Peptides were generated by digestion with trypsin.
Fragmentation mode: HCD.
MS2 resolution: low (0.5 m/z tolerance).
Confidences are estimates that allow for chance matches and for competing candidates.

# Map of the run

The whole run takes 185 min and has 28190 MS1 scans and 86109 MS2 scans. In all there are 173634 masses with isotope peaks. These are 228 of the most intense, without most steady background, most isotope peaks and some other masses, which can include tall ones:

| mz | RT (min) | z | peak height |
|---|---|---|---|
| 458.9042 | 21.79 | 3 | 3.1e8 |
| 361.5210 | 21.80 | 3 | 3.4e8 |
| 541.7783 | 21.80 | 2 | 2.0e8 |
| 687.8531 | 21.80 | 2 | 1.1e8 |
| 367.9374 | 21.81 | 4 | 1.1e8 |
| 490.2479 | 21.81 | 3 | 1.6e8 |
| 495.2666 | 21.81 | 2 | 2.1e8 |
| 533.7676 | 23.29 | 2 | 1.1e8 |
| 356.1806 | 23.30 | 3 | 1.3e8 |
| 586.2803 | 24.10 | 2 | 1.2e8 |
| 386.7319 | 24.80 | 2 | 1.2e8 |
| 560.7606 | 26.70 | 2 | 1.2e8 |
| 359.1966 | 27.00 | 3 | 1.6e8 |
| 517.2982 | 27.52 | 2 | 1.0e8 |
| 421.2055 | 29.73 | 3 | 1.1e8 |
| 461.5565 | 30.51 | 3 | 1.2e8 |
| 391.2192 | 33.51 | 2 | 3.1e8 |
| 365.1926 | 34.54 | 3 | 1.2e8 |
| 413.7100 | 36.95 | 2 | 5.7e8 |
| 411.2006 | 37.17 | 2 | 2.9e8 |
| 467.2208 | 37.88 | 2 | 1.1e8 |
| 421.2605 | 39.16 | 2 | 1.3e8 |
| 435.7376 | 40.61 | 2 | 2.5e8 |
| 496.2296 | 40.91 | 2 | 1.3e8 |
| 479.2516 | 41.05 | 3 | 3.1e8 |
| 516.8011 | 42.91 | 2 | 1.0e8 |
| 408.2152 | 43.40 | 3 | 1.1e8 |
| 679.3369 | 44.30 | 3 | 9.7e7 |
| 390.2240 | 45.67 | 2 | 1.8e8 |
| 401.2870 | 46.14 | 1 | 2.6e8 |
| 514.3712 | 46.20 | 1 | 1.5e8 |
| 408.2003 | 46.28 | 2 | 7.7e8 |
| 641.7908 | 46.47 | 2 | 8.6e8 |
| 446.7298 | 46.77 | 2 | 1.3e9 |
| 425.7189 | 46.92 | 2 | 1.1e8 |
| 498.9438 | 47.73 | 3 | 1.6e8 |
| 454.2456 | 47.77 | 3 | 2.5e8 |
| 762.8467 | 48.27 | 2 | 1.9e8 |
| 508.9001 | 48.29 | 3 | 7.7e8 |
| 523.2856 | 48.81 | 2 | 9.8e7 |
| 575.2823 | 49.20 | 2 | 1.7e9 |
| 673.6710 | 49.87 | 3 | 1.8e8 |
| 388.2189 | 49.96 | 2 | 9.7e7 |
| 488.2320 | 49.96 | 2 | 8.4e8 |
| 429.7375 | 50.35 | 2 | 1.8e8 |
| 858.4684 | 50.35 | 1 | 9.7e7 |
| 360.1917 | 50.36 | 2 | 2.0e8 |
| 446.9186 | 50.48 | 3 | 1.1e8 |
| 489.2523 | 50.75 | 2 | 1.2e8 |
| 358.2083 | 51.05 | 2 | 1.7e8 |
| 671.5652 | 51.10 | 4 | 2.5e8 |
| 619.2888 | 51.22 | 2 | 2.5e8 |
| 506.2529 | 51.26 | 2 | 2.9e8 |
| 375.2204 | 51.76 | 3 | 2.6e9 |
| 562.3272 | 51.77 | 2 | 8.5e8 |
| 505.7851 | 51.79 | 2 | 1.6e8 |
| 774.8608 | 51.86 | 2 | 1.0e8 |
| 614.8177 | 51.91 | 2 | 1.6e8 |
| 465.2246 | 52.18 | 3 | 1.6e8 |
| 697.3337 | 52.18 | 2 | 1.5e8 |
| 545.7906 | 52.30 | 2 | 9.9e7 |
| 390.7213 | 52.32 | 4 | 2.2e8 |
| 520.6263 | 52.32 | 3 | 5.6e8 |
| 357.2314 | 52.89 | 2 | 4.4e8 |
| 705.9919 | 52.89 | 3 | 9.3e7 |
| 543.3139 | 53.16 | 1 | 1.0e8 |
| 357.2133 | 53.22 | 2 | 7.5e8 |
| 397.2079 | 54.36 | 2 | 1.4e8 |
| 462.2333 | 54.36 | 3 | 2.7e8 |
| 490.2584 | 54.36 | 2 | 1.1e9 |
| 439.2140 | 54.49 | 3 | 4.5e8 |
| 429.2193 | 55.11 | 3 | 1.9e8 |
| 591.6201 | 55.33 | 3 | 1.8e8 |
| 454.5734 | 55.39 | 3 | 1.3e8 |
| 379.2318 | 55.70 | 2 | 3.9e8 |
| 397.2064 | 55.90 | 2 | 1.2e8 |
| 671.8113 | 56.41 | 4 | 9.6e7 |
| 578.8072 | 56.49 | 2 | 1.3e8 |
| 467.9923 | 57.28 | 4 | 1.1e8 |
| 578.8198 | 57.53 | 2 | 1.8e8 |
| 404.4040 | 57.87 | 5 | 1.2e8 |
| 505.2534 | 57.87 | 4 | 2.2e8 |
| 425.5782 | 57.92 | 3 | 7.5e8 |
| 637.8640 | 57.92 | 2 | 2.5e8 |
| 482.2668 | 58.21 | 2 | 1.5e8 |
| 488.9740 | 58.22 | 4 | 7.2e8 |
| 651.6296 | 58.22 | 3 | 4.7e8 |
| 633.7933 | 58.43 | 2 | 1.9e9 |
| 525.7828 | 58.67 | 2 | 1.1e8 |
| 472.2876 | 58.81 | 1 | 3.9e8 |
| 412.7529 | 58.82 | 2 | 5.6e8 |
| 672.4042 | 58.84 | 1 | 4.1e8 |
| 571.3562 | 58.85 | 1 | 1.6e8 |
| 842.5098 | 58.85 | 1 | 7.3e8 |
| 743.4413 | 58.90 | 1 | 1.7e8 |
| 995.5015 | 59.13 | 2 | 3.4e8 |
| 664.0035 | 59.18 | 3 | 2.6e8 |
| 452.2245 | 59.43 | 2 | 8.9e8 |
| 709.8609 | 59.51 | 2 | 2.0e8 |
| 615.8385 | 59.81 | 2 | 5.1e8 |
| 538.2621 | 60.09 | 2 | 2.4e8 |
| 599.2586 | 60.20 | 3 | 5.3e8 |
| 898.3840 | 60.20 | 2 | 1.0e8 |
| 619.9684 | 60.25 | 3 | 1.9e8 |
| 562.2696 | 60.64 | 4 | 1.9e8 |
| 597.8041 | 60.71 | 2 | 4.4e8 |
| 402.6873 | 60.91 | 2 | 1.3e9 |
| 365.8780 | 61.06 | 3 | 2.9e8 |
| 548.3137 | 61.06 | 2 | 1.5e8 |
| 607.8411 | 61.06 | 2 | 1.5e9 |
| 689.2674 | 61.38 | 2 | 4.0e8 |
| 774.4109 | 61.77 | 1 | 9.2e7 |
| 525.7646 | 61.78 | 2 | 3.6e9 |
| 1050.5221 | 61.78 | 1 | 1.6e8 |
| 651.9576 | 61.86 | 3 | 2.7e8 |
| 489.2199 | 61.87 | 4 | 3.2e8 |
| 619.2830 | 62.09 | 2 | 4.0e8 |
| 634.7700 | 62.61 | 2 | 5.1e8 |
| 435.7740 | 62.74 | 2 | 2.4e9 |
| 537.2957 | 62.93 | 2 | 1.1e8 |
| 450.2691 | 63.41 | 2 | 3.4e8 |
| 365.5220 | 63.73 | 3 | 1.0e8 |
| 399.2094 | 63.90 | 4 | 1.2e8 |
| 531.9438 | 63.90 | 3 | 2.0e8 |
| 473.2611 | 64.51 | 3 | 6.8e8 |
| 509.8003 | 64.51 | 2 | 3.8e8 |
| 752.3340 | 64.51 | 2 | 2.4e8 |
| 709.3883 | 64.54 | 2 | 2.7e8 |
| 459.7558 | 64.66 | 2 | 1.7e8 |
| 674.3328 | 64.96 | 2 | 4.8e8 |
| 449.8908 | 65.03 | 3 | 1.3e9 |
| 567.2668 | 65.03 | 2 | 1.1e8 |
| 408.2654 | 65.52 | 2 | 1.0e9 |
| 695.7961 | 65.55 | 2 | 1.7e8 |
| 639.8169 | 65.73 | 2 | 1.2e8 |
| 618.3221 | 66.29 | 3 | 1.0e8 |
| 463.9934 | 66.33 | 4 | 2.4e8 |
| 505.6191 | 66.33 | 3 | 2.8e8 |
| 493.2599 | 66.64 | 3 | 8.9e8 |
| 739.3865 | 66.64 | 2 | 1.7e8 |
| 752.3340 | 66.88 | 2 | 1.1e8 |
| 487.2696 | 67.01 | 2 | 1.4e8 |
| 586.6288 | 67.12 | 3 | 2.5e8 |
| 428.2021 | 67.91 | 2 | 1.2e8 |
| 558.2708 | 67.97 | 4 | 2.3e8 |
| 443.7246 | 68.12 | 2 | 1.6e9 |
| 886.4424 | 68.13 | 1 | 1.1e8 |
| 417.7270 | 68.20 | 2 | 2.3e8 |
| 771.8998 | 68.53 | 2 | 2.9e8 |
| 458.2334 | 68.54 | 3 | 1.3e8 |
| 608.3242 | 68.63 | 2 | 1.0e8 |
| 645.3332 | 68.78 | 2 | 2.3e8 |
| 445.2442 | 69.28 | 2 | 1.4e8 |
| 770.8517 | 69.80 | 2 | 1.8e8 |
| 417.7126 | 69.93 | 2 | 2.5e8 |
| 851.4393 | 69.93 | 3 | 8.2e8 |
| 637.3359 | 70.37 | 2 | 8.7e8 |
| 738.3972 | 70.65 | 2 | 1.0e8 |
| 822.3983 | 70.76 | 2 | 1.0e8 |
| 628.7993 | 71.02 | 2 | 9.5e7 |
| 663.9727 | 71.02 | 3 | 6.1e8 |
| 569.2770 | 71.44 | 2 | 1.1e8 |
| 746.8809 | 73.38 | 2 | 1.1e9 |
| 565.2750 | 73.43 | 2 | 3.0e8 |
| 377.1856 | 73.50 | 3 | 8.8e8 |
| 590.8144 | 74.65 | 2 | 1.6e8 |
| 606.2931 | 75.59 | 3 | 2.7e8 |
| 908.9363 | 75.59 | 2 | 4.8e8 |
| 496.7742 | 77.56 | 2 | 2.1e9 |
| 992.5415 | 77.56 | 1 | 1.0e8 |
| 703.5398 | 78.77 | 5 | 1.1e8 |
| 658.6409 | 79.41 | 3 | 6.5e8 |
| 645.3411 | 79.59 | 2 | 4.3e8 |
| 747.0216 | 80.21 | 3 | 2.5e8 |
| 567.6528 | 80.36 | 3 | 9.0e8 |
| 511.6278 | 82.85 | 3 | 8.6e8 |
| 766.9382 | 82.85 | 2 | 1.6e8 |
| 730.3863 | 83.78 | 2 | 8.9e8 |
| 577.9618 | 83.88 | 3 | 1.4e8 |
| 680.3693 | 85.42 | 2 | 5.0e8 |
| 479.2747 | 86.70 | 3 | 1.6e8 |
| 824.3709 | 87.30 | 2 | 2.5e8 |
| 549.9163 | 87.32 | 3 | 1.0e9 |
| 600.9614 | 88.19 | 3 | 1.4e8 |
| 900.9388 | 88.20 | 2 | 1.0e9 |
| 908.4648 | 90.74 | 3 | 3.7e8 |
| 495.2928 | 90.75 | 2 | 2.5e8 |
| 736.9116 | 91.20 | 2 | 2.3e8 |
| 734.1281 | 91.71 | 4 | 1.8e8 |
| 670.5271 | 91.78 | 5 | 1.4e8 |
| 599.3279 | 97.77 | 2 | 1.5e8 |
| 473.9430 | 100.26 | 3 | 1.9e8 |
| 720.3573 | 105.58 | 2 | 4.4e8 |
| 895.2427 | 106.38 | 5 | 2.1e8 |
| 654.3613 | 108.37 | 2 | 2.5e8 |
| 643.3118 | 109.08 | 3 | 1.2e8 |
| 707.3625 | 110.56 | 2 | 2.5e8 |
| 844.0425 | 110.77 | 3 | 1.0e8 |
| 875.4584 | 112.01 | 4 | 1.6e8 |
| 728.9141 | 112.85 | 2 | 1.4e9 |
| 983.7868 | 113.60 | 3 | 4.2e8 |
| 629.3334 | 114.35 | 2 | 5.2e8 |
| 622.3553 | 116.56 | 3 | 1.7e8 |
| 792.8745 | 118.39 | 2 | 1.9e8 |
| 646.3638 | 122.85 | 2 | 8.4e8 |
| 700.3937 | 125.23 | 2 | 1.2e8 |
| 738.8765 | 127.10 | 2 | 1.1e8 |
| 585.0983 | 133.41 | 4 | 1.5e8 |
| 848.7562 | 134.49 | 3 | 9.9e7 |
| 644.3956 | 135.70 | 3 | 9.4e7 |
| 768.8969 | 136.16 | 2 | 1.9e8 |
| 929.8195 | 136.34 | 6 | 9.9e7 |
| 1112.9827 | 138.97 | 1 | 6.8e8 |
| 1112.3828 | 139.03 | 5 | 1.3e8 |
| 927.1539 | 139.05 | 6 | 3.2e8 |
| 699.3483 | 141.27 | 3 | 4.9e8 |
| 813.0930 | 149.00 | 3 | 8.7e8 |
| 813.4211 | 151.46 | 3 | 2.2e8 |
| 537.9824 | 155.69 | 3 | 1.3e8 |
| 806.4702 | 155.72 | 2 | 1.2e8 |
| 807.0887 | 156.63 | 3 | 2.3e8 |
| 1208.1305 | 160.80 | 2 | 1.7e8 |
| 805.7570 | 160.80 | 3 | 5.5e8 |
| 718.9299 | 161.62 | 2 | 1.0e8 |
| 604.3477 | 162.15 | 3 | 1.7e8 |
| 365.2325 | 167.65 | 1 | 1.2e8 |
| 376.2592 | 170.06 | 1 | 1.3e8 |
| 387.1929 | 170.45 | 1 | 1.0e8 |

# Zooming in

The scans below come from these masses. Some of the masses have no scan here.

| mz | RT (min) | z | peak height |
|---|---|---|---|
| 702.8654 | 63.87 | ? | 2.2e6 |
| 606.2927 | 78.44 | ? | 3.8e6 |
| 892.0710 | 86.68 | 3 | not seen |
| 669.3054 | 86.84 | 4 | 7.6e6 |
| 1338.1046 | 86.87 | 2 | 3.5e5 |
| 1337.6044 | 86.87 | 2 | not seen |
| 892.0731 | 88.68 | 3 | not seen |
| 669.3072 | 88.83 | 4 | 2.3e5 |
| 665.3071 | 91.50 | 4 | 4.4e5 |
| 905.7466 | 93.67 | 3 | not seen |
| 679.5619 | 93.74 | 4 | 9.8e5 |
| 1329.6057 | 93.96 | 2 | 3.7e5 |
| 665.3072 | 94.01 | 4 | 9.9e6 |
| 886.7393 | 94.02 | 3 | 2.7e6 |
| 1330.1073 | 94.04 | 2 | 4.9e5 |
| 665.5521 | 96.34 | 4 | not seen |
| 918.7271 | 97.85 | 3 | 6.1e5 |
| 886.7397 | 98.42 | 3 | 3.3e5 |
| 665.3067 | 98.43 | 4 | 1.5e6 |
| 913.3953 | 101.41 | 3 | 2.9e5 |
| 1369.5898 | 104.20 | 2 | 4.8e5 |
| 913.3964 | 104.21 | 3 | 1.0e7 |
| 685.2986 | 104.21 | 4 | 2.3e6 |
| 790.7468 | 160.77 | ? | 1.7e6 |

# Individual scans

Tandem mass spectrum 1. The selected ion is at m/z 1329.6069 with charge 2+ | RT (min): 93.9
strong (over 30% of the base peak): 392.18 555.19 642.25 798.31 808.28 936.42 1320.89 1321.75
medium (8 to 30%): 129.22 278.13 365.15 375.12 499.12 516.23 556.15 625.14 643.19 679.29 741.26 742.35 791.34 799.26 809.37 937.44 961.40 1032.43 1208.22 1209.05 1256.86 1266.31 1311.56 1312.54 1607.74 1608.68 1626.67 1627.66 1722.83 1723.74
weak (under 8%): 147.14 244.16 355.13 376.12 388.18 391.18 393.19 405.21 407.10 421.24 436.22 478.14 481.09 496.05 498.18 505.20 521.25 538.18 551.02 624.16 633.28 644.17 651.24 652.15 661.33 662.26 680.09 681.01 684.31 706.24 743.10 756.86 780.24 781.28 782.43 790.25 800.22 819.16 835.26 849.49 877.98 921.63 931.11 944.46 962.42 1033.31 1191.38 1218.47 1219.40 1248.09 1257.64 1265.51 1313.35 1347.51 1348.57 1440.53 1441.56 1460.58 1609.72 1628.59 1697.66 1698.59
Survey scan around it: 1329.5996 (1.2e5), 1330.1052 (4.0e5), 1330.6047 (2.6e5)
Ion assignments: 147.14 [y1] | 278.13 [y2] | 392.18 [y3] | 555.19 [y4] | 642.25 [y5] | 741.26 [y6] | 798.31 [y7] | 961.40 [y8] | 1032.43 [y9] | 1218.47 [y11] | 1347.51 [y12] | 1460.58 [y13] | 1607.74 [y14] | 1722.83 [y15] | 1208.22 [y21^2] | 1265.51 [y22^2] | 244.16 [b2] | 388.18 [b4] | 516.23 [b5] | 679.29 [b6] | 808.28 [b7] | 936.42 [b8] | 1311.56 [b11] | 1440.53 [b12] | 1626.67 [b14] | 1697.66 [b15] | 375.12 [y3-NH3] | 538.18 [y4-NH3] | 624.16 [y5-H2O] | 625.14 [y5-NH3] | 781.28 [y7-NH3] | 944.46 [y8-NH3] | 498.18 [b5-H2O] | 499.12 [b5-NH3] | 661.33 [b6-H2O] | 662.26 [b6-NH3] | 790.25 [b7-H2O] | 791.34 [b7-NH3] | 651.24 [a6] | 1320.89 [precursor-H2O^2] | 376.12 [y3-NH3+i] | 393.19 [y3+i] | 556.15 [y4+i] | 643.19 [y5+i] | 680.09 [b6+i] | 799.26 [y7+i] | 809.37 [b7+i] | 937.44 [b8+i] | 962.42 [y8+i] | 1033.31 [y9+i] | 1219.40 [y11+i] | 1348.57 [y12+i] | 1441.56 [b12+i] | 1627.66 [b14+i] | 1723.74 [y15+i]
Shortlist: {"KDSGQYEKDFLEADAYGVSYNMK": "confident"}

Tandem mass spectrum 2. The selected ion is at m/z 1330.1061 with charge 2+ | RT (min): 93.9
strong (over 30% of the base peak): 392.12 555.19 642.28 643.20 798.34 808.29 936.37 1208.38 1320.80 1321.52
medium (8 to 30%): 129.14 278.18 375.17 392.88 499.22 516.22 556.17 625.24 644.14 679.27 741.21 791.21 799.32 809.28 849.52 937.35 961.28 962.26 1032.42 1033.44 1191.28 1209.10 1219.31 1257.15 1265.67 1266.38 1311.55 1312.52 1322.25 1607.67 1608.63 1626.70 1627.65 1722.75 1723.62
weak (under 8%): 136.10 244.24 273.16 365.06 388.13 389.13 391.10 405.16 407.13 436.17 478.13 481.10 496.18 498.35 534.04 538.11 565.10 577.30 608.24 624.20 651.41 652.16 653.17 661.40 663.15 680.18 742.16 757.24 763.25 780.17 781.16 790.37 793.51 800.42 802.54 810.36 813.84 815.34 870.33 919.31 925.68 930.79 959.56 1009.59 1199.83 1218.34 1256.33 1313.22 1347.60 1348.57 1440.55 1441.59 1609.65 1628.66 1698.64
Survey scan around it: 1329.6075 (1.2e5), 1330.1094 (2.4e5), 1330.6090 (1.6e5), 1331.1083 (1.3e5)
Ion assignments: 278.18 [y2] | 392.12 [y3] | 555.19 [y4] | 642.28 [y5] | 741.21 [y6] | 798.34 [y7] | 961.28 [y8] | 1032.42 [y9] | 1347.60 [y12] | 1607.67 [y14] | 1722.75 [y15] | 1208.38 [y21^2] | 1265.67 [y22^2] | 388.13 [b4] | 516.22 [b5] | 679.27 [b6] | 808.29 [b7] | 936.37 [b8] | 1311.55 [b11] | 1440.55 [b12] | 1626.70 [b14] | 849.52 [b15^2] | 1191.28 [b21^2] | 129.14 [y1-H2O] | 375.17 [y3-NH3] | 538.11 [y4-NH3] | 624.20 [y5-H2O] | 625.24 [y5-NH3] | 499.22 [b5-NH3] | 661.40 [b6-H2O] | 790.37 [b7-H2O] | 791.21 [b7-NH3] | 919.31 [b8-NH3] | 1608.63 [b14-H2O] | 651.41 [a6] | 1320.80 [precursor-H2O^2] | 1321.52 [precursor-NH3^2] | 136.10 [imm. Y] | 556.17 [y4+i] | 643.20 [y5+i] | 680.18 [b6+i] | 742.16 [y6+i] | 799.32 [y7+i] | 809.28 [b7+i] | 937.35 [b8+i] | 962.26 [y8+i] | 1312.52 [b11+i] | 1441.59 [b12+i] | 1627.65 [b14+i] | 1723.62 [y15+i]
Shortlist: {"KDSGQYEKDFLEADAYGVSYNMK picked at isotope +1": "confident"}

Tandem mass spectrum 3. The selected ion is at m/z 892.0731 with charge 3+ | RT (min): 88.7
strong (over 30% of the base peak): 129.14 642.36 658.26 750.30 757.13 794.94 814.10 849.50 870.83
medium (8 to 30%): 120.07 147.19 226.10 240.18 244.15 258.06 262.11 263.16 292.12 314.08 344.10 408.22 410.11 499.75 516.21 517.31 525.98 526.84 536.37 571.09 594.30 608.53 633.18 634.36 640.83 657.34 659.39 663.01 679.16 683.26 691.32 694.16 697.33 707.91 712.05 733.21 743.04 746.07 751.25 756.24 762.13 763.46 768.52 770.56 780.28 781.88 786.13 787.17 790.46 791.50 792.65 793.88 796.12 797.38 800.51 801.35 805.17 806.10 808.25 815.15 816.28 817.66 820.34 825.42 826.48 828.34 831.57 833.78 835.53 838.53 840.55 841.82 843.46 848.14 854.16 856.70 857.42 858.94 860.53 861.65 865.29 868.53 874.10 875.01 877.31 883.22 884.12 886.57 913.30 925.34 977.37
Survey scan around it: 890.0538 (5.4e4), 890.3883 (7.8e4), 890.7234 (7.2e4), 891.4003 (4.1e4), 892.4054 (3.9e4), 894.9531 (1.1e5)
Against scan 1, this peptide measures about 16.00 Da heavier. Recurring here: scan 1's b2, b5, b6, b7 and y1. Shifted by that mass: scan 1's y3 to 408.22, y4 to 571.09, y5 to 658.26, y6 to 757.13, y8 to 977.37.
Ion assignments: 147.19 [y1] | 408.22 [y3] | 571.09 [y4] | 658.26 [y5] | 757.13 [y6] | 977.37 [y8] | 244.15 [b2] | 516.21 [b5] | 679.16 [b6] | 808.25 [b7] | 129.14 [y1-H2O] | 226.10 [b2-H2O] | 814.10 [b14^2 or y7] | 849.50 [b15^2 or y22^3] | 120.07 [imm. F] | 659.39 [y5+i]
Shortlist: {"KDSGQYEKDFLEADAYGVSYNM[+15.9949]K": "confident"}

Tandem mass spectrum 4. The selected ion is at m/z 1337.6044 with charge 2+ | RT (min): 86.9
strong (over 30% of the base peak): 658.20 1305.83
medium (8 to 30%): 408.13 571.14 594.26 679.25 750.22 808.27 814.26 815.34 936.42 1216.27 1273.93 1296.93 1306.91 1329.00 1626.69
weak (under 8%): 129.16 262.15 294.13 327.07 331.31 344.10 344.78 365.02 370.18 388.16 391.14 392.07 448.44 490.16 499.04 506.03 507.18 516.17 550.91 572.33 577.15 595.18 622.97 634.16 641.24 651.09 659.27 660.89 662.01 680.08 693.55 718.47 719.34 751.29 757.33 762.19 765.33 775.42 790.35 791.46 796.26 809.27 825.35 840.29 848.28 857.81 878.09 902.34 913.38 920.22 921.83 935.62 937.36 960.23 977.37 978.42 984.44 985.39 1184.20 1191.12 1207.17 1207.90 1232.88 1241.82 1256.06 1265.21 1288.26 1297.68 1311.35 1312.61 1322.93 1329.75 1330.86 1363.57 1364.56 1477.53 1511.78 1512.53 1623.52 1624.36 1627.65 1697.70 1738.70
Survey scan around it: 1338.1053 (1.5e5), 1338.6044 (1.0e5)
The same neutral mass as scan 3, at another charge, but 2 min earlier. The peaks in common include that scan's b5, b6, b7, y3, y4, y5, y6 and y8.
Ion assignments: 294.13 [y2] | 408.13 [y3] | 571.14 [y4] | 658.20 [y5] | 757.33 [y6] | 814.26 [y7] | 977.37 [y8] | 1363.57 [y12] | 1738.70 [y15] | 1216.27 [y21^2] | 1273.93 [y22^2] | 388.16 [b4] | 516.17 [b5] | 679.25 [b6] | 808.27 [b7] | 936.42 [b8] | 1511.78 [b13] | 1626.69 [b14] | 1697.70 [b15] | 391.14 [y3-NH3] | 641.24 [y5-NH3] | 796.26 [y7-H2O] | 370.18 [b4-H2O] | 790.35 [b7-H2O] | 572.33 [y4+i] | 659.27 [y5+i] | 680.08 [b6+i] | 791.46 [b7-H2O+i] | 809.27 [b7+i] | 815.34 [y7+i] | 937.36 [b8+i] | 978.42 [y8+i] | 1364.56 [y12+i] | 1627.65 [b14+i]
Shortlist: {"KDSGQYEKDFLEADAYGVSYNM[+15.9949]K": "confident"}

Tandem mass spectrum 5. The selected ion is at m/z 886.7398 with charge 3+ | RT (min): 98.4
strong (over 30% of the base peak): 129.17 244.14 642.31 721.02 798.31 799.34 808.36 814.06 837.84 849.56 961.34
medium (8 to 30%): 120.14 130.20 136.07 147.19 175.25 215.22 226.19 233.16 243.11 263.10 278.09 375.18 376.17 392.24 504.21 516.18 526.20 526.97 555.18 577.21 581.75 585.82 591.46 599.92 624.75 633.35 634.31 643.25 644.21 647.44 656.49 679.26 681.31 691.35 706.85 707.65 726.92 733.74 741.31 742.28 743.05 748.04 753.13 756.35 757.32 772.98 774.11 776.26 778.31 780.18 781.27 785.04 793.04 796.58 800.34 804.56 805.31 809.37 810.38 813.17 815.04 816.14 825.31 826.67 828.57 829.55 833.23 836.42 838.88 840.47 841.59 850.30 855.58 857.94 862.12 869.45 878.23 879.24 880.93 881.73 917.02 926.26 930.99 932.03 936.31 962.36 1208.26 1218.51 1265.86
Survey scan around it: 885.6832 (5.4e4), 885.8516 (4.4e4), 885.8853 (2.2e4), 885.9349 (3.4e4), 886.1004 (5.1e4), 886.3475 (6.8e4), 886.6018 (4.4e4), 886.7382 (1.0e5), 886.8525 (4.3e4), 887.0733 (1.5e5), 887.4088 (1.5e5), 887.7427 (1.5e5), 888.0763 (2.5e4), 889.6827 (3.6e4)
Same neutral mass as scan 1, in a different charge state, but 4 min later. Shared peaks include scan 1's y4, y5, y6, y7, y8, y11, y21^2 and y22^2.
Ion assignments: 147.19 [y1] | 278.09 [y2] | 392.24 [y3] | 555.18 [y4] | 642.31 [y5] | 741.31 [y6] | 798.31 [y7] | 961.34 [y8] | 1218.51 [y11] | 804.56 [y14^2] | 862.12 [y15^2] | 1208.26 [y21^2] | 1265.86 [y22^2] | 244.14 [b2] | 516.18 [b5] | 679.26 [b6] | 808.36 [b7] | 526.20 [b9^2] | 599.92 [b10^2] | 656.49 [b11^2] | 721.02 [b12^2] | 814.06 [b14^2] | 849.56 [b15^2] | 930.99 [b16^2] | 129.17 [y1-H2O] | 375.18 [y3-NH3] | 880.93 [precursor-H2O^3] | 120.14 [imm. F] | 136.07 [imm. Y] | 643.25 [y5+i] | 799.34 [y7+i] | 809.37 [b7+i] | 962.36 [y8+i]
Shortlist: {"KDSGQYEKDFLEADAYGVSYNMK": "confident"}

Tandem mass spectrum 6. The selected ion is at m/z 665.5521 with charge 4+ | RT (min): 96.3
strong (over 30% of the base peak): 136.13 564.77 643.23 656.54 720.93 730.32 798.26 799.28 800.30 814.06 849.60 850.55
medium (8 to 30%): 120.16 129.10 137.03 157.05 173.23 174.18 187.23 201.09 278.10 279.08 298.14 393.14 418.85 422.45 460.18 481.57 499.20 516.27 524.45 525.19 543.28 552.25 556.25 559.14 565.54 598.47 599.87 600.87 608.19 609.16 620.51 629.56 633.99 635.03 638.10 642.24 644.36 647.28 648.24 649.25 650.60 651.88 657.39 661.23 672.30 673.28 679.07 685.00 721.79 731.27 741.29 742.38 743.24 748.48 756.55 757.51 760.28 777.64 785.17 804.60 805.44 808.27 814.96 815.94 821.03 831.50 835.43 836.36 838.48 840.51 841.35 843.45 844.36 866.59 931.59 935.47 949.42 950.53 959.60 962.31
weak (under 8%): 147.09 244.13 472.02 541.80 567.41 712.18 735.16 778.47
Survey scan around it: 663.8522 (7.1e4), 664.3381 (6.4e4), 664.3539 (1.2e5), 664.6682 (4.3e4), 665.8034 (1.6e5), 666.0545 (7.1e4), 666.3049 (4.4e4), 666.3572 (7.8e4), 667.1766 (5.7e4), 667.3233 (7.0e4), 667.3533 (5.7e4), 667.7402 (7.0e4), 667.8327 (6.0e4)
Relative to scan 1, this peptide measures about 0.98 Da heavier. Shared peaks include scan 1's b2, b5, b7, y1 and y2.
Ion assignments: 147.09 [y1] | 278.10 [y2] | 393.14 [y3] | 556.25 [y4] | 643.23 [y5] | 742.38 [y6] | 799.28 [y7] | 962.31 [y8] | 244.13 [b2] | 516.27 [b5] | 808.27 [b7] | 599.87 [b10^2] | 656.54 [b11^2] | 720.93 [b12^2] | 814.06 [b14^2] | 849.60 [b15^2] | 959.60 [b17^2] | 756.55 [b13^2 or b20^3] | 120.16 [imm. F] | 136.13 [imm. Y] | 644.36 [y5+i] | 743.24 [y6+i] | 800.30 [y7+i]
Shortlist: {"KDSGQYEKDFLEADAYGVSYN[+0.9840]MK": "probable"}

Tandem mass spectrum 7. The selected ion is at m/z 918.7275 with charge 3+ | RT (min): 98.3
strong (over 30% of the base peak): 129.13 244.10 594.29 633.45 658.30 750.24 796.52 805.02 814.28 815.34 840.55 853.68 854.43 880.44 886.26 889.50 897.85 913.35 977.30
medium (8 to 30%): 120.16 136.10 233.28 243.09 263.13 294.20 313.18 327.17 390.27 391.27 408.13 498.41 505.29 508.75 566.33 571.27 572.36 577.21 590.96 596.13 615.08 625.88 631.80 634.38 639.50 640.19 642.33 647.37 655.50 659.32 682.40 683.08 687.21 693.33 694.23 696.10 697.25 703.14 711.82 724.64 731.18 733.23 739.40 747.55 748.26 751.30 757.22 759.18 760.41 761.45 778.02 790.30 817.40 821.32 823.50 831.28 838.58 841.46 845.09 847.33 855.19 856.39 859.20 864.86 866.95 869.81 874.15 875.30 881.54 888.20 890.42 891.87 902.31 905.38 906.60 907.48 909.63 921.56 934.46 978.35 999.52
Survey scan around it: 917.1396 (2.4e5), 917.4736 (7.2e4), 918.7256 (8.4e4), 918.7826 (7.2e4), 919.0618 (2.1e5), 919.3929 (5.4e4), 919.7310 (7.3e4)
Compared with scan 3, this peptide measures about 79.96 Da heavier. Shared peaks include scan 3's b2, y3, y4, y5, y6 and y8. Shifted by that mass: scan 3's b5 to 596.13, b6 to 759.18, b7 to 888.20.
Ion assignments: 294.20 [y2] | 408.13 [y3] | 571.27 [y4] | 658.30 [y5] | 757.22 [y6] | 814.28 [y7] | 977.30 [y8] | 682.40 [y12^2] | 869.81 [y15^2] | 244.10 [b2] | 596.13 [b5] | 759.18 [b6] | 888.20 [b7] | 508.75 [b8^2] | 566.33 [b9^2] | 796.52 [b13^2] | 853.68 [b14^2] | 889.50 [b15^2] | 999.52 [b17^2] | 129.13 [y1-H2O] | 790.30 [b7-H3PO4] | 647.37 [b11-H3PO4^2] | 711.82 [b12-H3PO4^2] | 805.02 [b14-H3PO4^2] | 840.55 [b15-H3PO4^2] | 880.44 [b15-H2O^2] | 640.19 [y5-H2O or b10^2] | 886.26 [precursor-H3PO4^3] | 120.16 [imm. F] | 136.10 [imm. Y] | 659.32 [y5+i] | 815.34 [y7+i] | 978.35 [y8+i]
Shortlist: {"KDS[+79.9663]GQYEKDFLEADAYGVSYNM[+15.9949]K": "probable"}

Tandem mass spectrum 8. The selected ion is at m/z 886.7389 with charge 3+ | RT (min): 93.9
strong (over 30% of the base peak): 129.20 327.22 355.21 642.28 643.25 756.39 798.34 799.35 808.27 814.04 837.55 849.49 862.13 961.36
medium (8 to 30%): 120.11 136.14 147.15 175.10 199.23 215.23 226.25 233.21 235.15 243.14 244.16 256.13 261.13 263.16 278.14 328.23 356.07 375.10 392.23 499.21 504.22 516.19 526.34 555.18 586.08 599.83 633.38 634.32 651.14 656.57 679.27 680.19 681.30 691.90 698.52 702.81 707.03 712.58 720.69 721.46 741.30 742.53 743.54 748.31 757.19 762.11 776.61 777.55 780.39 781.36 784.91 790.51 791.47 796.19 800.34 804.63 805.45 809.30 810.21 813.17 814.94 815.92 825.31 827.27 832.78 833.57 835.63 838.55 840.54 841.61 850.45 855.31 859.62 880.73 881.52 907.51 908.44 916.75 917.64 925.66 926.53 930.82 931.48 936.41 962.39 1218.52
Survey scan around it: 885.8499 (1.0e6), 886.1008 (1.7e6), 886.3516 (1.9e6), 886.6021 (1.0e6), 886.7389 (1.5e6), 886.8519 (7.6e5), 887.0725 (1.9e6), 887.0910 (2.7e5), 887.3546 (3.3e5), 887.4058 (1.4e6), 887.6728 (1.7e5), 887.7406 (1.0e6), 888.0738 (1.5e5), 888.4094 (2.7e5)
The same precursor as scan 5, but 4 min earlier. Recurring here: that scan's y4, y5, y6, y7, y8, y11, y14^2 and y15^2.
Ion assignments: 147.15 [y1] | 278.14 [y2] | 392.23 [y3] | 555.18 [y4] | 642.28 [y5] | 741.30 [y6] | 798.34 [y7] | 961.36 [y8] | 1218.52 [y11] | 804.63 [y14^2] | 862.13 [y15^2] | 516.19 [b5] | 679.27 [b6] | 808.27 [b7] | 936.41 [b8] | 526.34 [b9^2] | 599.83 [b10^2] | 656.57 [b11^2] | 756.39 [b13^2] | 814.04 [b14^2] | 849.49 [b15^2] | 930.82 [b16^2] | 129.20 [y1-H2O] | 781.36 [y7-NH3] | 780.39 [y7-H2O or a7] | 120.11 [imm. F] | 136.14 [imm. Y] | 643.25 [y5+i] | 799.35 [y7+i] | 962.39 [y8+i]
Shortlist: {"KDSGQYEKDFLEADAYGVSYNMK": "confident"}

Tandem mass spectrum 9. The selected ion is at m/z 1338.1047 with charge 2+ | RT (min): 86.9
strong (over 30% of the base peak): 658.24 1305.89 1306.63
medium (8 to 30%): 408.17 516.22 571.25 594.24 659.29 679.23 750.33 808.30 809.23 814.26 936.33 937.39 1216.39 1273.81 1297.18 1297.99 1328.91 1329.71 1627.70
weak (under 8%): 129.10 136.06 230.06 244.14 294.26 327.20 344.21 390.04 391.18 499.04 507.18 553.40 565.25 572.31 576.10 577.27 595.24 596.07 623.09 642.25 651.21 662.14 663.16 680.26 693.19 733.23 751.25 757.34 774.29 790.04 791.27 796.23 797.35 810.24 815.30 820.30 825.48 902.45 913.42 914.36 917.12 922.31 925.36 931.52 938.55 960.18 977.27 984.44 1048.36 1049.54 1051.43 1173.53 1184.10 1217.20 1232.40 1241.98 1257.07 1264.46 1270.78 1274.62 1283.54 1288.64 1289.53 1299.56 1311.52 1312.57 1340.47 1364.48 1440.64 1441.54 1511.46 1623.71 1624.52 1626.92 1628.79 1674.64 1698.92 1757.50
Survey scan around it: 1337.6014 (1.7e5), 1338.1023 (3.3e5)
Ion assignments: 294.26 [y2] | 408.17 [y3] | 571.25 [y4] | 658.24 [y5] | 757.34 [y6] | 814.26 [y7] | 977.27 [y8] | 1048.36 [y9] | 1623.71 [y14] | 1273.81 [y22^2] | 244.14 [b2] | 516.22 [b5] | 679.23 [b6] | 808.30 [b7] | 936.33 [b8] | 1051.43 [b9] | 1311.52 [b11] | 1440.64 [b12] | 129.10 [y1-H2O] | 391.18 [y3-NH3] | 796.23 [y7-H2O] | 797.35 [y7-NH3] | 662.14 [b6-NH3] | 791.27 [b7-NH3] | 651.21 [a6] | 1283.54 [a11] | 1216.39 [y21^2 or y11-H2O] | 136.06 [imm. Y] | 572.31 [y4+i] | 659.29 [y5+i] | 815.30 [y7+i] | 937.39 [b8+i] | 1049.54 [y9+i] | 1441.54 [b12+i] | 1624.52 [y14+i]
Shortlist: {"KDSGQYEKDFLEADAYGVSYNM[+15.9949]K picked at isotope +1": "confident"}

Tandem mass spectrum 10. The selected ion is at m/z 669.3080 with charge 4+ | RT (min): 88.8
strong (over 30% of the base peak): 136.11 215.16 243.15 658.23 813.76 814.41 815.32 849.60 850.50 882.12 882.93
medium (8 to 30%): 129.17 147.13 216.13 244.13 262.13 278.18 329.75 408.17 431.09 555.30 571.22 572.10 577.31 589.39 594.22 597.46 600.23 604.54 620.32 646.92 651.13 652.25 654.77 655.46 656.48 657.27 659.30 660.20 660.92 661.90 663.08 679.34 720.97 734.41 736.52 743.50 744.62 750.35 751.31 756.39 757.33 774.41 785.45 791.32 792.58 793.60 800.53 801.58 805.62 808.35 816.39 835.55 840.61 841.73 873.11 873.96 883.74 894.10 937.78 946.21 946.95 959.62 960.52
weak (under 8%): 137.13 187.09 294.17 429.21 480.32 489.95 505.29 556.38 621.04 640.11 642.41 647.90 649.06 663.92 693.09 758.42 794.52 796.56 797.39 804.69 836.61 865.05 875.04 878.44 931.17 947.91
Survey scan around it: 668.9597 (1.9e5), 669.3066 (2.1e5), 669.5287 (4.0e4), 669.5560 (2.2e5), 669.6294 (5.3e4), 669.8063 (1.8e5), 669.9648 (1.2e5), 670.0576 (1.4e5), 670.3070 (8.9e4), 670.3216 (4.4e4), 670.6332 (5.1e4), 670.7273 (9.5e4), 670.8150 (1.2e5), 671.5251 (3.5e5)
Same neutral mass as scan 3, in a different charge state and at about the same time. Recurring here: that scan's b6, b7, y1, y3, y4, y5 and y6.
Ion assignments: 147.13 [y1] | 294.17 [y2] | 408.17 [y3] | 571.22 [y4] | 658.23 [y5] | 757.33 [y6] | 814.41 [y7] | 679.34 [b6] | 808.35 [b7] | 656.48 [b11^2] | 720.97 [b12^2] | 813.76 [b14^2] | 931.17 [b16^2] | 959.62 [b17^2] | 791.32 [b7-NH3] | 756.39 [b13^2 or b20^3] | 849.60 [b15^2 or y22^3] | 136.11 [imm. Y] | 572.10 [y4+i] | 659.30 [y5+i] | 758.42 [y6+i] | 815.32 [y7+i]
Shortlist: {"KDSGQYEKDFLEADAYGVSYNM[+15.9949]K": "confident"}

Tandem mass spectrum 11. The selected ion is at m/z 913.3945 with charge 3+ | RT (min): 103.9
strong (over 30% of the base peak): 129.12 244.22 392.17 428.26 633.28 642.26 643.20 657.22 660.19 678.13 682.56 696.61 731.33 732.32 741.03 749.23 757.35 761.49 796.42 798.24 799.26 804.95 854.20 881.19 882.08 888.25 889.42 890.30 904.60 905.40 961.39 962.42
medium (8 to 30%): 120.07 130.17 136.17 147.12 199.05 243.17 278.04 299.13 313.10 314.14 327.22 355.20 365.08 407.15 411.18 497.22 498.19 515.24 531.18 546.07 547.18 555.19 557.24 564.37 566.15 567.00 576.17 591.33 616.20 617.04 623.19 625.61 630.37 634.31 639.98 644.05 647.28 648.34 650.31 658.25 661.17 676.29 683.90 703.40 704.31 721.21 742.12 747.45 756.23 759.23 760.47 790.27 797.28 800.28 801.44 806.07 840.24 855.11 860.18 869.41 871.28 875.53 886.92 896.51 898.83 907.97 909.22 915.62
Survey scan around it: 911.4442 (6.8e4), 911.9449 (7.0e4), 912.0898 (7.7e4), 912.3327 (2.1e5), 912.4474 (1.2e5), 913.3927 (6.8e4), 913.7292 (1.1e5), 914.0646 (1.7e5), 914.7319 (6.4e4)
Relative to scan 7, this peptide measures about 16.00 Da lighter. Recurring here: scan 7's b2, b6, b7, b9^2, b13^2 and b15^2. Shifted by that mass: scan 7's y3 to 392.17, y4 to 555.19, y5 to 642.26, y7 to 798.24, y8 to 961.39.
Ion assignments: 147.12 [y1] | 392.17 [y3] | 555.19 [y4] | 642.26 [y5] | 798.24 [y7] | 961.39 [y8] | 731.33 [y13^2] | 244.22 [b2] | 411.18 [b3] | 759.23 [b6] | 888.25 [b7] | 566.15 [b9^2] | 796.42 [b13^2] | 854.20 [b14^2] | 889.42 [b15^2] | 313.10 [b3-H3PO4] | 498.19 [b5-H3PO4] | 790.27 [b7-H3PO4] | 871.28 [b7-NH3] | 647.28 [b11-H3PO4^2] | 747.45 [b13-H3PO4^2] | 278.04 [y2 or y4^2] | 881.19 [precursor-H3PO4^3] | 120.07 [imm. F] | 136.17 [imm. Y] | 962.42 [y8+i]
Shortlist: {"KDS[+79.9663]GQYEKDFLEADAYGVSYNMK": "probable"}

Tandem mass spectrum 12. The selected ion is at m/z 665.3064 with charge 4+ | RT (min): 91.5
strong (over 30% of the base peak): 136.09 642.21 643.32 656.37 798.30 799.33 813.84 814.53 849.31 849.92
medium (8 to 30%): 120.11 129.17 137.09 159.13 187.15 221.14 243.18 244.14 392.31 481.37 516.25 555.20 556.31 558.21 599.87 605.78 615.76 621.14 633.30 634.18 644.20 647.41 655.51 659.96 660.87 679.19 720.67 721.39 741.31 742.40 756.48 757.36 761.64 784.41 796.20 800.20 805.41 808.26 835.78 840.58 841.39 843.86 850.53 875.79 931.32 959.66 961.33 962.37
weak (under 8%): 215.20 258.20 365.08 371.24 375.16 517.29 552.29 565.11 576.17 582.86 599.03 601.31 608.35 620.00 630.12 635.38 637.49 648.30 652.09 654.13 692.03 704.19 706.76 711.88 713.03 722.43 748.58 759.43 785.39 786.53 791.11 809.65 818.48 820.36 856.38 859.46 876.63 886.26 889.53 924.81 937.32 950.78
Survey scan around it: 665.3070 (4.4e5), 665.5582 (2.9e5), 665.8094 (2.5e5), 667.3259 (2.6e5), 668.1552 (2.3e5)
The same neutral mass as scan 5, in a different charge state, but 7 min earlier. Recurring here: that scan's b14^2, b15^2, b16^2, y4, y5, y6, y7 and y8.
Ion assignments: 555.20 [y4] | 642.21 [y5] | 741.31 [y6] | 798.30 [y7] | 961.33 [y8] | 516.25 [b5] | 679.19 [b6] | 808.26 [b7] | 599.87 [b10^2] | 656.37 [b11^2] | 720.67 [b12^2] | 813.84 [b14^2] | 849.31 [b15^2] | 931.32 [b16^2] | 959.66 [b17^2] | 647.41 [b11-H2O^2] | 756.48 [b13^2 or b20^3] | 120.11 [imm. F] | 136.09 [imm. Y] | 643.32 [y5+i] | 799.33 [y7+i] | 962.37 [y8+i]
Shortlist: {"KDSGQYEKDFLEADAYGVSYNMK": "confident"}

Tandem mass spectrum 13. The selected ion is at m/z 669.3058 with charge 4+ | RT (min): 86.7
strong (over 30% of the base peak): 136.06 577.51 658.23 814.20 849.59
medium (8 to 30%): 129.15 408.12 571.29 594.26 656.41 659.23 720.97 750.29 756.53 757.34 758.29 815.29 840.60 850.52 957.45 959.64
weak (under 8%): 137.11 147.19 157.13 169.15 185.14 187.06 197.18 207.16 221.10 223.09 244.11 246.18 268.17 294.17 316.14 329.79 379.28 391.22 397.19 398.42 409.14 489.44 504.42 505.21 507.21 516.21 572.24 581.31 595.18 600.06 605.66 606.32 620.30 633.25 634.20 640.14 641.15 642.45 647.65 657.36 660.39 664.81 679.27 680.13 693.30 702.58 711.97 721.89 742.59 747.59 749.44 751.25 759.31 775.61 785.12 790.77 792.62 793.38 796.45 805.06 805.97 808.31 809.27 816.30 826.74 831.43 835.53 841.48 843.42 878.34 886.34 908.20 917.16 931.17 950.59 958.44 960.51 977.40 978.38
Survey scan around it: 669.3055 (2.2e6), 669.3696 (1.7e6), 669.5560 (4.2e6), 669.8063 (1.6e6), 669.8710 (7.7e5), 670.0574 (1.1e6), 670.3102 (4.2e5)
Same neutral mass as scan 4, at another charge and at about the same time. Recurring here: scan 4's b6, b7, y2, y3, y4, y5, y6 and y8.
Ion assignments: 294.17 [y2] | 408.12 [y3] | 571.29 [y4] | 658.23 [y5] | 757.34 [y6] | 977.40 [y8] | 244.11 [b2] | 516.21 [b5] | 679.27 [b6] | 808.31 [b7] | 656.41 [b11^2] | 720.97 [b12^2] | 959.64 [b17^2] | 129.15 [y1-H2O] | 840.60 [b15-H2O^2] | 756.53 [b13^2 or b20^3] | 814.20 [y7 or b14^2] | 849.59 [b15^2 or y22^3] | 136.06 [imm. Y] | 409.14 [y3+i] | 572.24 [y4+i] | 659.23 [y5+i] | 758.29 [y6+i] | 809.27 [b7+i] | 978.38 [y8+i]
Shortlist: {"KDSGQYEKDFLEADAYGVSYNM[+15.9949]K": "confident"}

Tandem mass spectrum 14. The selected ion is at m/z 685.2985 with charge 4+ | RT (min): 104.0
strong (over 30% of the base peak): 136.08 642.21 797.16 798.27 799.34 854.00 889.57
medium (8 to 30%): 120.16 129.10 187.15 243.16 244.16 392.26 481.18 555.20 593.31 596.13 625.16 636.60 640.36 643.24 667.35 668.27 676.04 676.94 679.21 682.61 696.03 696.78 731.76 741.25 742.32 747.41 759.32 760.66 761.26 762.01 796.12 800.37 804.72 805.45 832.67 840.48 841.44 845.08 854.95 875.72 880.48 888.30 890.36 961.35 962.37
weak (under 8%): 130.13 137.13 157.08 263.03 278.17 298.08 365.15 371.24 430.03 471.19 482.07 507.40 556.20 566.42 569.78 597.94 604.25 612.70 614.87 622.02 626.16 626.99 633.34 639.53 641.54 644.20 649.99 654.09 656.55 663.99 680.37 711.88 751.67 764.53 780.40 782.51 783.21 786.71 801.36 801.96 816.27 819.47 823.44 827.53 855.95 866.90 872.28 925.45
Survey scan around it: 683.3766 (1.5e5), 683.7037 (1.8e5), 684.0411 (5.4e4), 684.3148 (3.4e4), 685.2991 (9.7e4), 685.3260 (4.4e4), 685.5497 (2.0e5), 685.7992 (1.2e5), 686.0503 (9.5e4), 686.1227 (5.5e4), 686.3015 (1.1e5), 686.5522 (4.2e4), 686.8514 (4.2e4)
The same neutral mass as scan 11, in a different charge state and at about the same time. Shared peaks include that scan's b7, b14^2, b15^2, y3, y4, y5, y7 and y8.
Ion assignments: 392.26 [y3] | 555.20 [y4] | 642.21 [y5] | 741.25 [y6] | 798.27 [y7] | 961.35 [y8] | 481.18 [y8^2] | 244.16 [b2] | 596.13 [b5] | 759.32 [b6] | 888.30 [b7] | 696.78 [b11^2] | 760.66 [b12^2] | 854.00 [b14^2] | 889.57 [b15^2] | 129.10 [y1-H2O] | 625.16 [y5-NH3] | 780.40 [y7-H2O] | 157.08 [b3-H3PO4^2] | 711.88 [b12-H3PO4^2] | 747.41 [b13-H3PO4^2] | 840.48 [b15-H3PO4^2] | 880.48 [b15-H2O^2] | 804.72 [b14-H3PO4^2 or y14^2] | 120.16 [imm. F] | 136.08 [imm. Y] | 556.20 [y4+i] | 626.16 [y5-NH3+i] | 643.24 [y5+i] | 742.32 [y6+i] | 799.34 [y7+i] | 962.37 [y8+i]
Shortlist: {"KDS[+79.9663]GQYEKDFLEADAYGVSYNMK": "likely", "KDSGQY[+79.9663]EKDFLEADAYGVSYNMK": "unlikely"}

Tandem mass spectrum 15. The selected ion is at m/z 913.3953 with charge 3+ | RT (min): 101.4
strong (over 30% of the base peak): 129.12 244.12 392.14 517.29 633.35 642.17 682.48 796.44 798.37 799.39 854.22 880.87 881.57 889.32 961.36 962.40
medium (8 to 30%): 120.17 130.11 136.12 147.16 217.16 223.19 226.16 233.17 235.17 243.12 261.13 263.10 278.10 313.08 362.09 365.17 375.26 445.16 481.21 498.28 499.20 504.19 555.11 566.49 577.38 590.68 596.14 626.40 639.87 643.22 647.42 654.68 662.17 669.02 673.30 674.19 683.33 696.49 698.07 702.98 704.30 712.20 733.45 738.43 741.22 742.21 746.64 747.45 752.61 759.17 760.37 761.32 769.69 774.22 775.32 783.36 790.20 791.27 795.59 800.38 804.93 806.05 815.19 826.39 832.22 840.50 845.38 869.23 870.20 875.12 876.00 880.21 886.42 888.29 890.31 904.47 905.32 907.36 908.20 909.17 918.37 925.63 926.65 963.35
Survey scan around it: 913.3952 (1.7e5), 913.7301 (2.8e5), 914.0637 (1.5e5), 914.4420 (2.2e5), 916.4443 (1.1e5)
The same precursor as scan 11, but 3 min earlier. Shared peaks include scan 11's b13^2, b14^2, b15^2, y1, y3, y5, y7 and y8.
Ion assignments: 147.16 [y1] | 278.10 [y2] | 392.14 [y3] | 642.17 [y5] | 798.37 [y7] | 961.36 [y8] | 244.12 [b2] | 596.14 [b5] | 759.17 [b6] | 888.29 [b7] | 639.87 [b10^2] | 696.49 [b11^2] | 796.44 [b13^2] | 854.22 [b14^2] | 889.32 [b15^2] | 129.12 [y1-H2O] | 313.08 [b3-H3PO4] | 918.37 [b8-H3PO4] | 517.29 [b9-H3PO4^2] | 590.68 [b10-H3PO4^2] | 647.42 [b11-H3PO4^2] | 747.45 [b13-H3PO4^2] | 840.50 [b15-H3PO4^2] | 741.22 [y6 or b6-H2O] | 880.87 [precursor-H3PO4^3] | 136.12 [imm. Y] | 643.22 [y5+i] | 799.39 [y7+i] | 962.40 [y8+i]
Shortlist: {"KDS[+79.9663]GQYEKDFLEADAYGVSYNMK": "probable"}

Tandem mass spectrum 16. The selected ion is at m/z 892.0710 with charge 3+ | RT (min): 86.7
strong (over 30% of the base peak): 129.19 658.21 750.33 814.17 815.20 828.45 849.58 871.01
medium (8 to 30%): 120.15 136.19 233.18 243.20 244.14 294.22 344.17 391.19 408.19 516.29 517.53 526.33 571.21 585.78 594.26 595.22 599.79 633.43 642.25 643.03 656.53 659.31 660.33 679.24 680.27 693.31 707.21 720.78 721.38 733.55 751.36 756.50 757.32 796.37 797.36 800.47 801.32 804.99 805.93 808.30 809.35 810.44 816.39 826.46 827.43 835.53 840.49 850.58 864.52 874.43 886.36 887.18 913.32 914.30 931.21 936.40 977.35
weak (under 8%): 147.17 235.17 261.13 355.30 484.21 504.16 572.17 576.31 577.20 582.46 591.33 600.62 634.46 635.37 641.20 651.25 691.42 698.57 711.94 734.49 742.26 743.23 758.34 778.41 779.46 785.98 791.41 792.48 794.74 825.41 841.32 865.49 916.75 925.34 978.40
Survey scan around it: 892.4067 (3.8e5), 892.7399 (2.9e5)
The same neutral mass as scan 13, at another charge and at about the same time. The peaks in common include that scan's b11^2, b12^2, y2, y3, y4, y5, y6 and y8.
Ion assignments: 147.17 [y1] | 294.22 [y2] | 408.19 [y3] | 571.21 [y4] | 658.21 [y5] | 757.32 [y6] | 977.35 [y8] | 244.14 [b2] | 679.24 [b6] | 808.30 [b7] | 936.40 [b8] | 526.33 [b9^2] | 599.79 [b10^2] | 656.53 [b11^2] | 720.78 [b12^2] | 129.19 [y1-H2O] | 641.20 [y5-NH3] | 840.49 [b15-H2O^2] | 651.25 [a6] | 756.50 [b13^2 or b20^3] | 814.17 [b14^2 or y7] | 849.58 [b15^2 or y22^3] | 886.36 [precursor-H2O^3] | 120.15 [imm. F] | 659.31 [y5+i] | 758.34 [y6+i] | 978.40 [y8+i]
Shortlist: {"KDSGQYEKDFLEADAYGVSYNM[+15.9949]K": "confident"}

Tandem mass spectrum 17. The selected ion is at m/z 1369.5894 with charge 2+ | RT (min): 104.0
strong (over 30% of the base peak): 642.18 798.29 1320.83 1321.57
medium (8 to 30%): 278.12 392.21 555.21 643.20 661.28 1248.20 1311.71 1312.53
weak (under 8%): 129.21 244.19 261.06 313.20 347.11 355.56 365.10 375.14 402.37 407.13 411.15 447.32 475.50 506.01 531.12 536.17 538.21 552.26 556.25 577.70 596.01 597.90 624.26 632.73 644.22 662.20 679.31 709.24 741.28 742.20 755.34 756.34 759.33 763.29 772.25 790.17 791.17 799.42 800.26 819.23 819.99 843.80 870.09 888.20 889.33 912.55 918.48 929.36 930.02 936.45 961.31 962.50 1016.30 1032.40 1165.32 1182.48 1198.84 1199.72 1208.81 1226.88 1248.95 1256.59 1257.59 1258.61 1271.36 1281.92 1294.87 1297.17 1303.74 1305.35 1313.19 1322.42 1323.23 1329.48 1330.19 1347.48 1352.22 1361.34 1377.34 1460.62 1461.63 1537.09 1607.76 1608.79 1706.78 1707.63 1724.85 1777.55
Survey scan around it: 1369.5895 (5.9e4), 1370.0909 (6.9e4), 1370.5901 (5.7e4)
Same neutral mass as scan 15, in a different charge state, but 3 min later. Recurring here: that scan's b2, b6, b7, y2, y3, y5, y7 and y8.
Ion assignments: 278.12 [y2] | 392.21 [y3] | 555.21 [y4] | 642.18 [y5] | 798.29 [y7] | 961.31 [y8] | 1032.40 [y9] | 1347.48 [y12] | 1460.62 [y13] | 1607.76 [y14] | 1248.20 [y21^2] | 244.19 [b2] | 411.15 [b3] | 759.33 [b6] | 888.20 [b7] | 1016.30 [b8] | 1777.55 [b15] | 261.06 [y2-NH3] | 375.14 [y3-NH3] | 624.26 [y5-H2O] | 1329.48 [y12-H2O] | 1256.59 [y22-H3PO4^2] | 313.20 [b3-H3PO4] | 661.28 [b6-H3PO4] | 790.17 [b7-H3PO4] | 918.48 [b8-H3PO4] | 1320.83 [precursor-H3PO4^2] | 556.25 [y4+i] | 643.20 [y5+i] | 662.20 [b6-H3PO4+i] | 799.42 [y7+i] | 962.50 [y8+i] | 1461.63 [y13+i]
Shortlist: {"KDS[+79.9663]GQYEKDFLEADAYGVSYNMK": "confident"}

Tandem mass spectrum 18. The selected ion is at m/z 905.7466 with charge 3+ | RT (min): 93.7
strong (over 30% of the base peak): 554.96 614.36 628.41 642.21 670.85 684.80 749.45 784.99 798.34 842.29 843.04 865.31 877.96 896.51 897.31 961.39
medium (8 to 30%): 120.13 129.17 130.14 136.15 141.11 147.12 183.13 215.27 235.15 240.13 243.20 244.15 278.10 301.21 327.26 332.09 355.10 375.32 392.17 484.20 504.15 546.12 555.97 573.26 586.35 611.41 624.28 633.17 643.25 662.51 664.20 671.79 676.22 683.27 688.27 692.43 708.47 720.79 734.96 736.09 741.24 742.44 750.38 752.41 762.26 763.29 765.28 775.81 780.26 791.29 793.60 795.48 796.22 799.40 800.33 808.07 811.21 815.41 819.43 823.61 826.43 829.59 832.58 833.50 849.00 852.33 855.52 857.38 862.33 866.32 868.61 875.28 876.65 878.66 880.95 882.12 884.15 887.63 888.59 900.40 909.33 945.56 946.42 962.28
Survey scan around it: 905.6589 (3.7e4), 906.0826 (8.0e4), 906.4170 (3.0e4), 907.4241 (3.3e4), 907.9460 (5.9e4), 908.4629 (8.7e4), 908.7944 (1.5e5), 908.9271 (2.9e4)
Ion assignments: 147.12 [y1] | 278.10 [y2] | 392.17 [y3] | 642.21 [y5] | 741.24 [y6] | 798.34 [y7] | 961.39 [y8] | 573.26 [b5] | 865.31 [b7] | 554.96 [b9^2] | 628.41 [b10^2] | 684.80 [b11^2] | 749.45 [b12^2] | 784.99 [b13^2] | 842.29 [b14^2] | 877.96 [b15^2] | 643.25 [y5+i] | 742.44 [y6+i] | 799.40 [y7+i] | 866.32 [b7+i] | 962.28 [y8+i]
Shortlist: {"K[+57.0215]DSGQYEKDFLEADAYGVSYNMK": "unlikely", "KD[+57.0215]SGQYEKDFLEADAYGVSYNMK": "unlikely", "[+57.0215]-KDSGQYEKDFLEADAYGVSYNMK": "unlikely", "KDSGQYEK[+57.0215]DFLEADAYGVSYNMK": "unlikely"}

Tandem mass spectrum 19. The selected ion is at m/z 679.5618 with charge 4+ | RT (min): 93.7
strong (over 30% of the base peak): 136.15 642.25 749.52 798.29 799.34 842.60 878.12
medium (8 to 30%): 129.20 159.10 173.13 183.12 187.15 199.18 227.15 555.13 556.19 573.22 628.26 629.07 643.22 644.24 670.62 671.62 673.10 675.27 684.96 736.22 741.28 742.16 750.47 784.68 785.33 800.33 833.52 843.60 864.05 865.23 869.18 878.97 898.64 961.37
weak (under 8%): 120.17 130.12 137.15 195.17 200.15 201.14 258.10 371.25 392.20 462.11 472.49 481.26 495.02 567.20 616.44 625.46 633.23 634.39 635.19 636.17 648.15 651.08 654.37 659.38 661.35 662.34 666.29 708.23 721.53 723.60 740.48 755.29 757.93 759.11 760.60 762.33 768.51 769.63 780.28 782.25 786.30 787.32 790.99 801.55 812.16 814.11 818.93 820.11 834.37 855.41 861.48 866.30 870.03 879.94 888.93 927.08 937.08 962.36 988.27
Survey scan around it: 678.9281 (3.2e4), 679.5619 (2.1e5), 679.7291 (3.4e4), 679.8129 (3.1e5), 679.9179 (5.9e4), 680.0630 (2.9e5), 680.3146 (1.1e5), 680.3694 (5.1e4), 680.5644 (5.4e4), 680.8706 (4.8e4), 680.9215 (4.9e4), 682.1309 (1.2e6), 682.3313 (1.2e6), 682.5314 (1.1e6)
Ion assignments: 392.20 [y3] | 642.25 [y5] | 741.28 [y6] | 798.29 [y7] | 961.37 [y8] | 573.22 [b5] | 736.22 [b6] | 628.26 [b10^2] | 684.96 [b11^2] | 749.52 [b12^2] | 784.68 [b13^2] | 842.60 [b14^2] | 878.12 [b15^2] | 780.28 [y7-H2O] | 833.52 [b14-H2O^2] | 675.27 [precursor-H2O^4] | 136.15 [imm. Y] | 643.22 [y5+i] | 742.16 [y6+i] | 799.34 [y7+i] | 962.36 [y8+i]
Shortlist: {"K[+57.0215]DSGQYEKDFLEADAYGVSYNMK": "possible", "KDSGQYEK[+57.0215]DFLEADAYGVSYNMK": "unlikely", "KD[+57.0215]SGQYEKDFLEADAYGVSYNMK": "unlikely", "[+57.0215]-KDSGQYEKDFLEADAYGVSYNMK": "unlikely"}

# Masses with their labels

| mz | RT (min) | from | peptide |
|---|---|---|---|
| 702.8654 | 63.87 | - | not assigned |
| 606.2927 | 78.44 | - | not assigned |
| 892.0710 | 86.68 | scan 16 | KDSGQYEKDFLEADAYGVSYNM[+15.9949]K |
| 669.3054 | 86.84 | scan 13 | KDSGQYEKDFLEADAYGVSYNM[+15.9949]K |
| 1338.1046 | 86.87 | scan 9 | KDSGQYEKDFLEADAYGVSYNM[+15.9949]K picked at isotope +1 |
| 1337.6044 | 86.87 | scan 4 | KDSGQYEKDFLEADAYGVSYNM[+15.9949]K |
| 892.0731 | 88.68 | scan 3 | KDSGQYEKDFLEADAYGVSYNM[+15.9949]K |
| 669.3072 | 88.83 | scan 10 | KDSGQYEKDFLEADAYGVSYNM[+15.9949]K |
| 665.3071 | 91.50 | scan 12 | KDSGQYEKDFLEADAYGVSYNMK |
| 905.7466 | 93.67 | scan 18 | K[+57.0215]DSGQYEKDFLEADAYGVSYNMK (only a guess) |
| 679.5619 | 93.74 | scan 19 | K[+57.0215]DSGQYEKDFLEADAYGVSYNMK (only a guess) |
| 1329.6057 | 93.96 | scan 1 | KDSGQYEKDFLEADAYGVSYNMK |
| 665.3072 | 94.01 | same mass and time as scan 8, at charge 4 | KDSGQYEKDFLEADAYGVSYNMK |
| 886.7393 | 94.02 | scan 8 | KDSGQYEKDFLEADAYGVSYNMK |
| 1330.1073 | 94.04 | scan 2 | KDSGQYEKDFLEADAYGVSYNMK picked at isotope +1 |
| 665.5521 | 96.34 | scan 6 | KDSGQYEKDFLEADAYGVSYN[+0.9840]MK |
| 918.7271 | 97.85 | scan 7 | KDS[+79.9663]GQYEKDFLEADAYGVSYNM[+15.9949]K |
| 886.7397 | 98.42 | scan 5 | KDSGQYEKDFLEADAYGVSYNMK |
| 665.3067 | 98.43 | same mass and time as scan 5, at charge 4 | KDSGQYEKDFLEADAYGVSYNMK |
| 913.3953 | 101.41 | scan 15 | KDS[+79.9663]GQYEKDFLEADAYGVSYNMK |
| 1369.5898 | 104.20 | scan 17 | KDS[+79.9663]GQYEKDFLEADAYGVSYNMK |
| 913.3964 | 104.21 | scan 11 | KDS[+79.9663]GQYEKDFLEADAYGVSYNMK |
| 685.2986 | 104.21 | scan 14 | KDS[+79.9663]GQYEKDFLEADAYGVSYNMK (site uncertain) |
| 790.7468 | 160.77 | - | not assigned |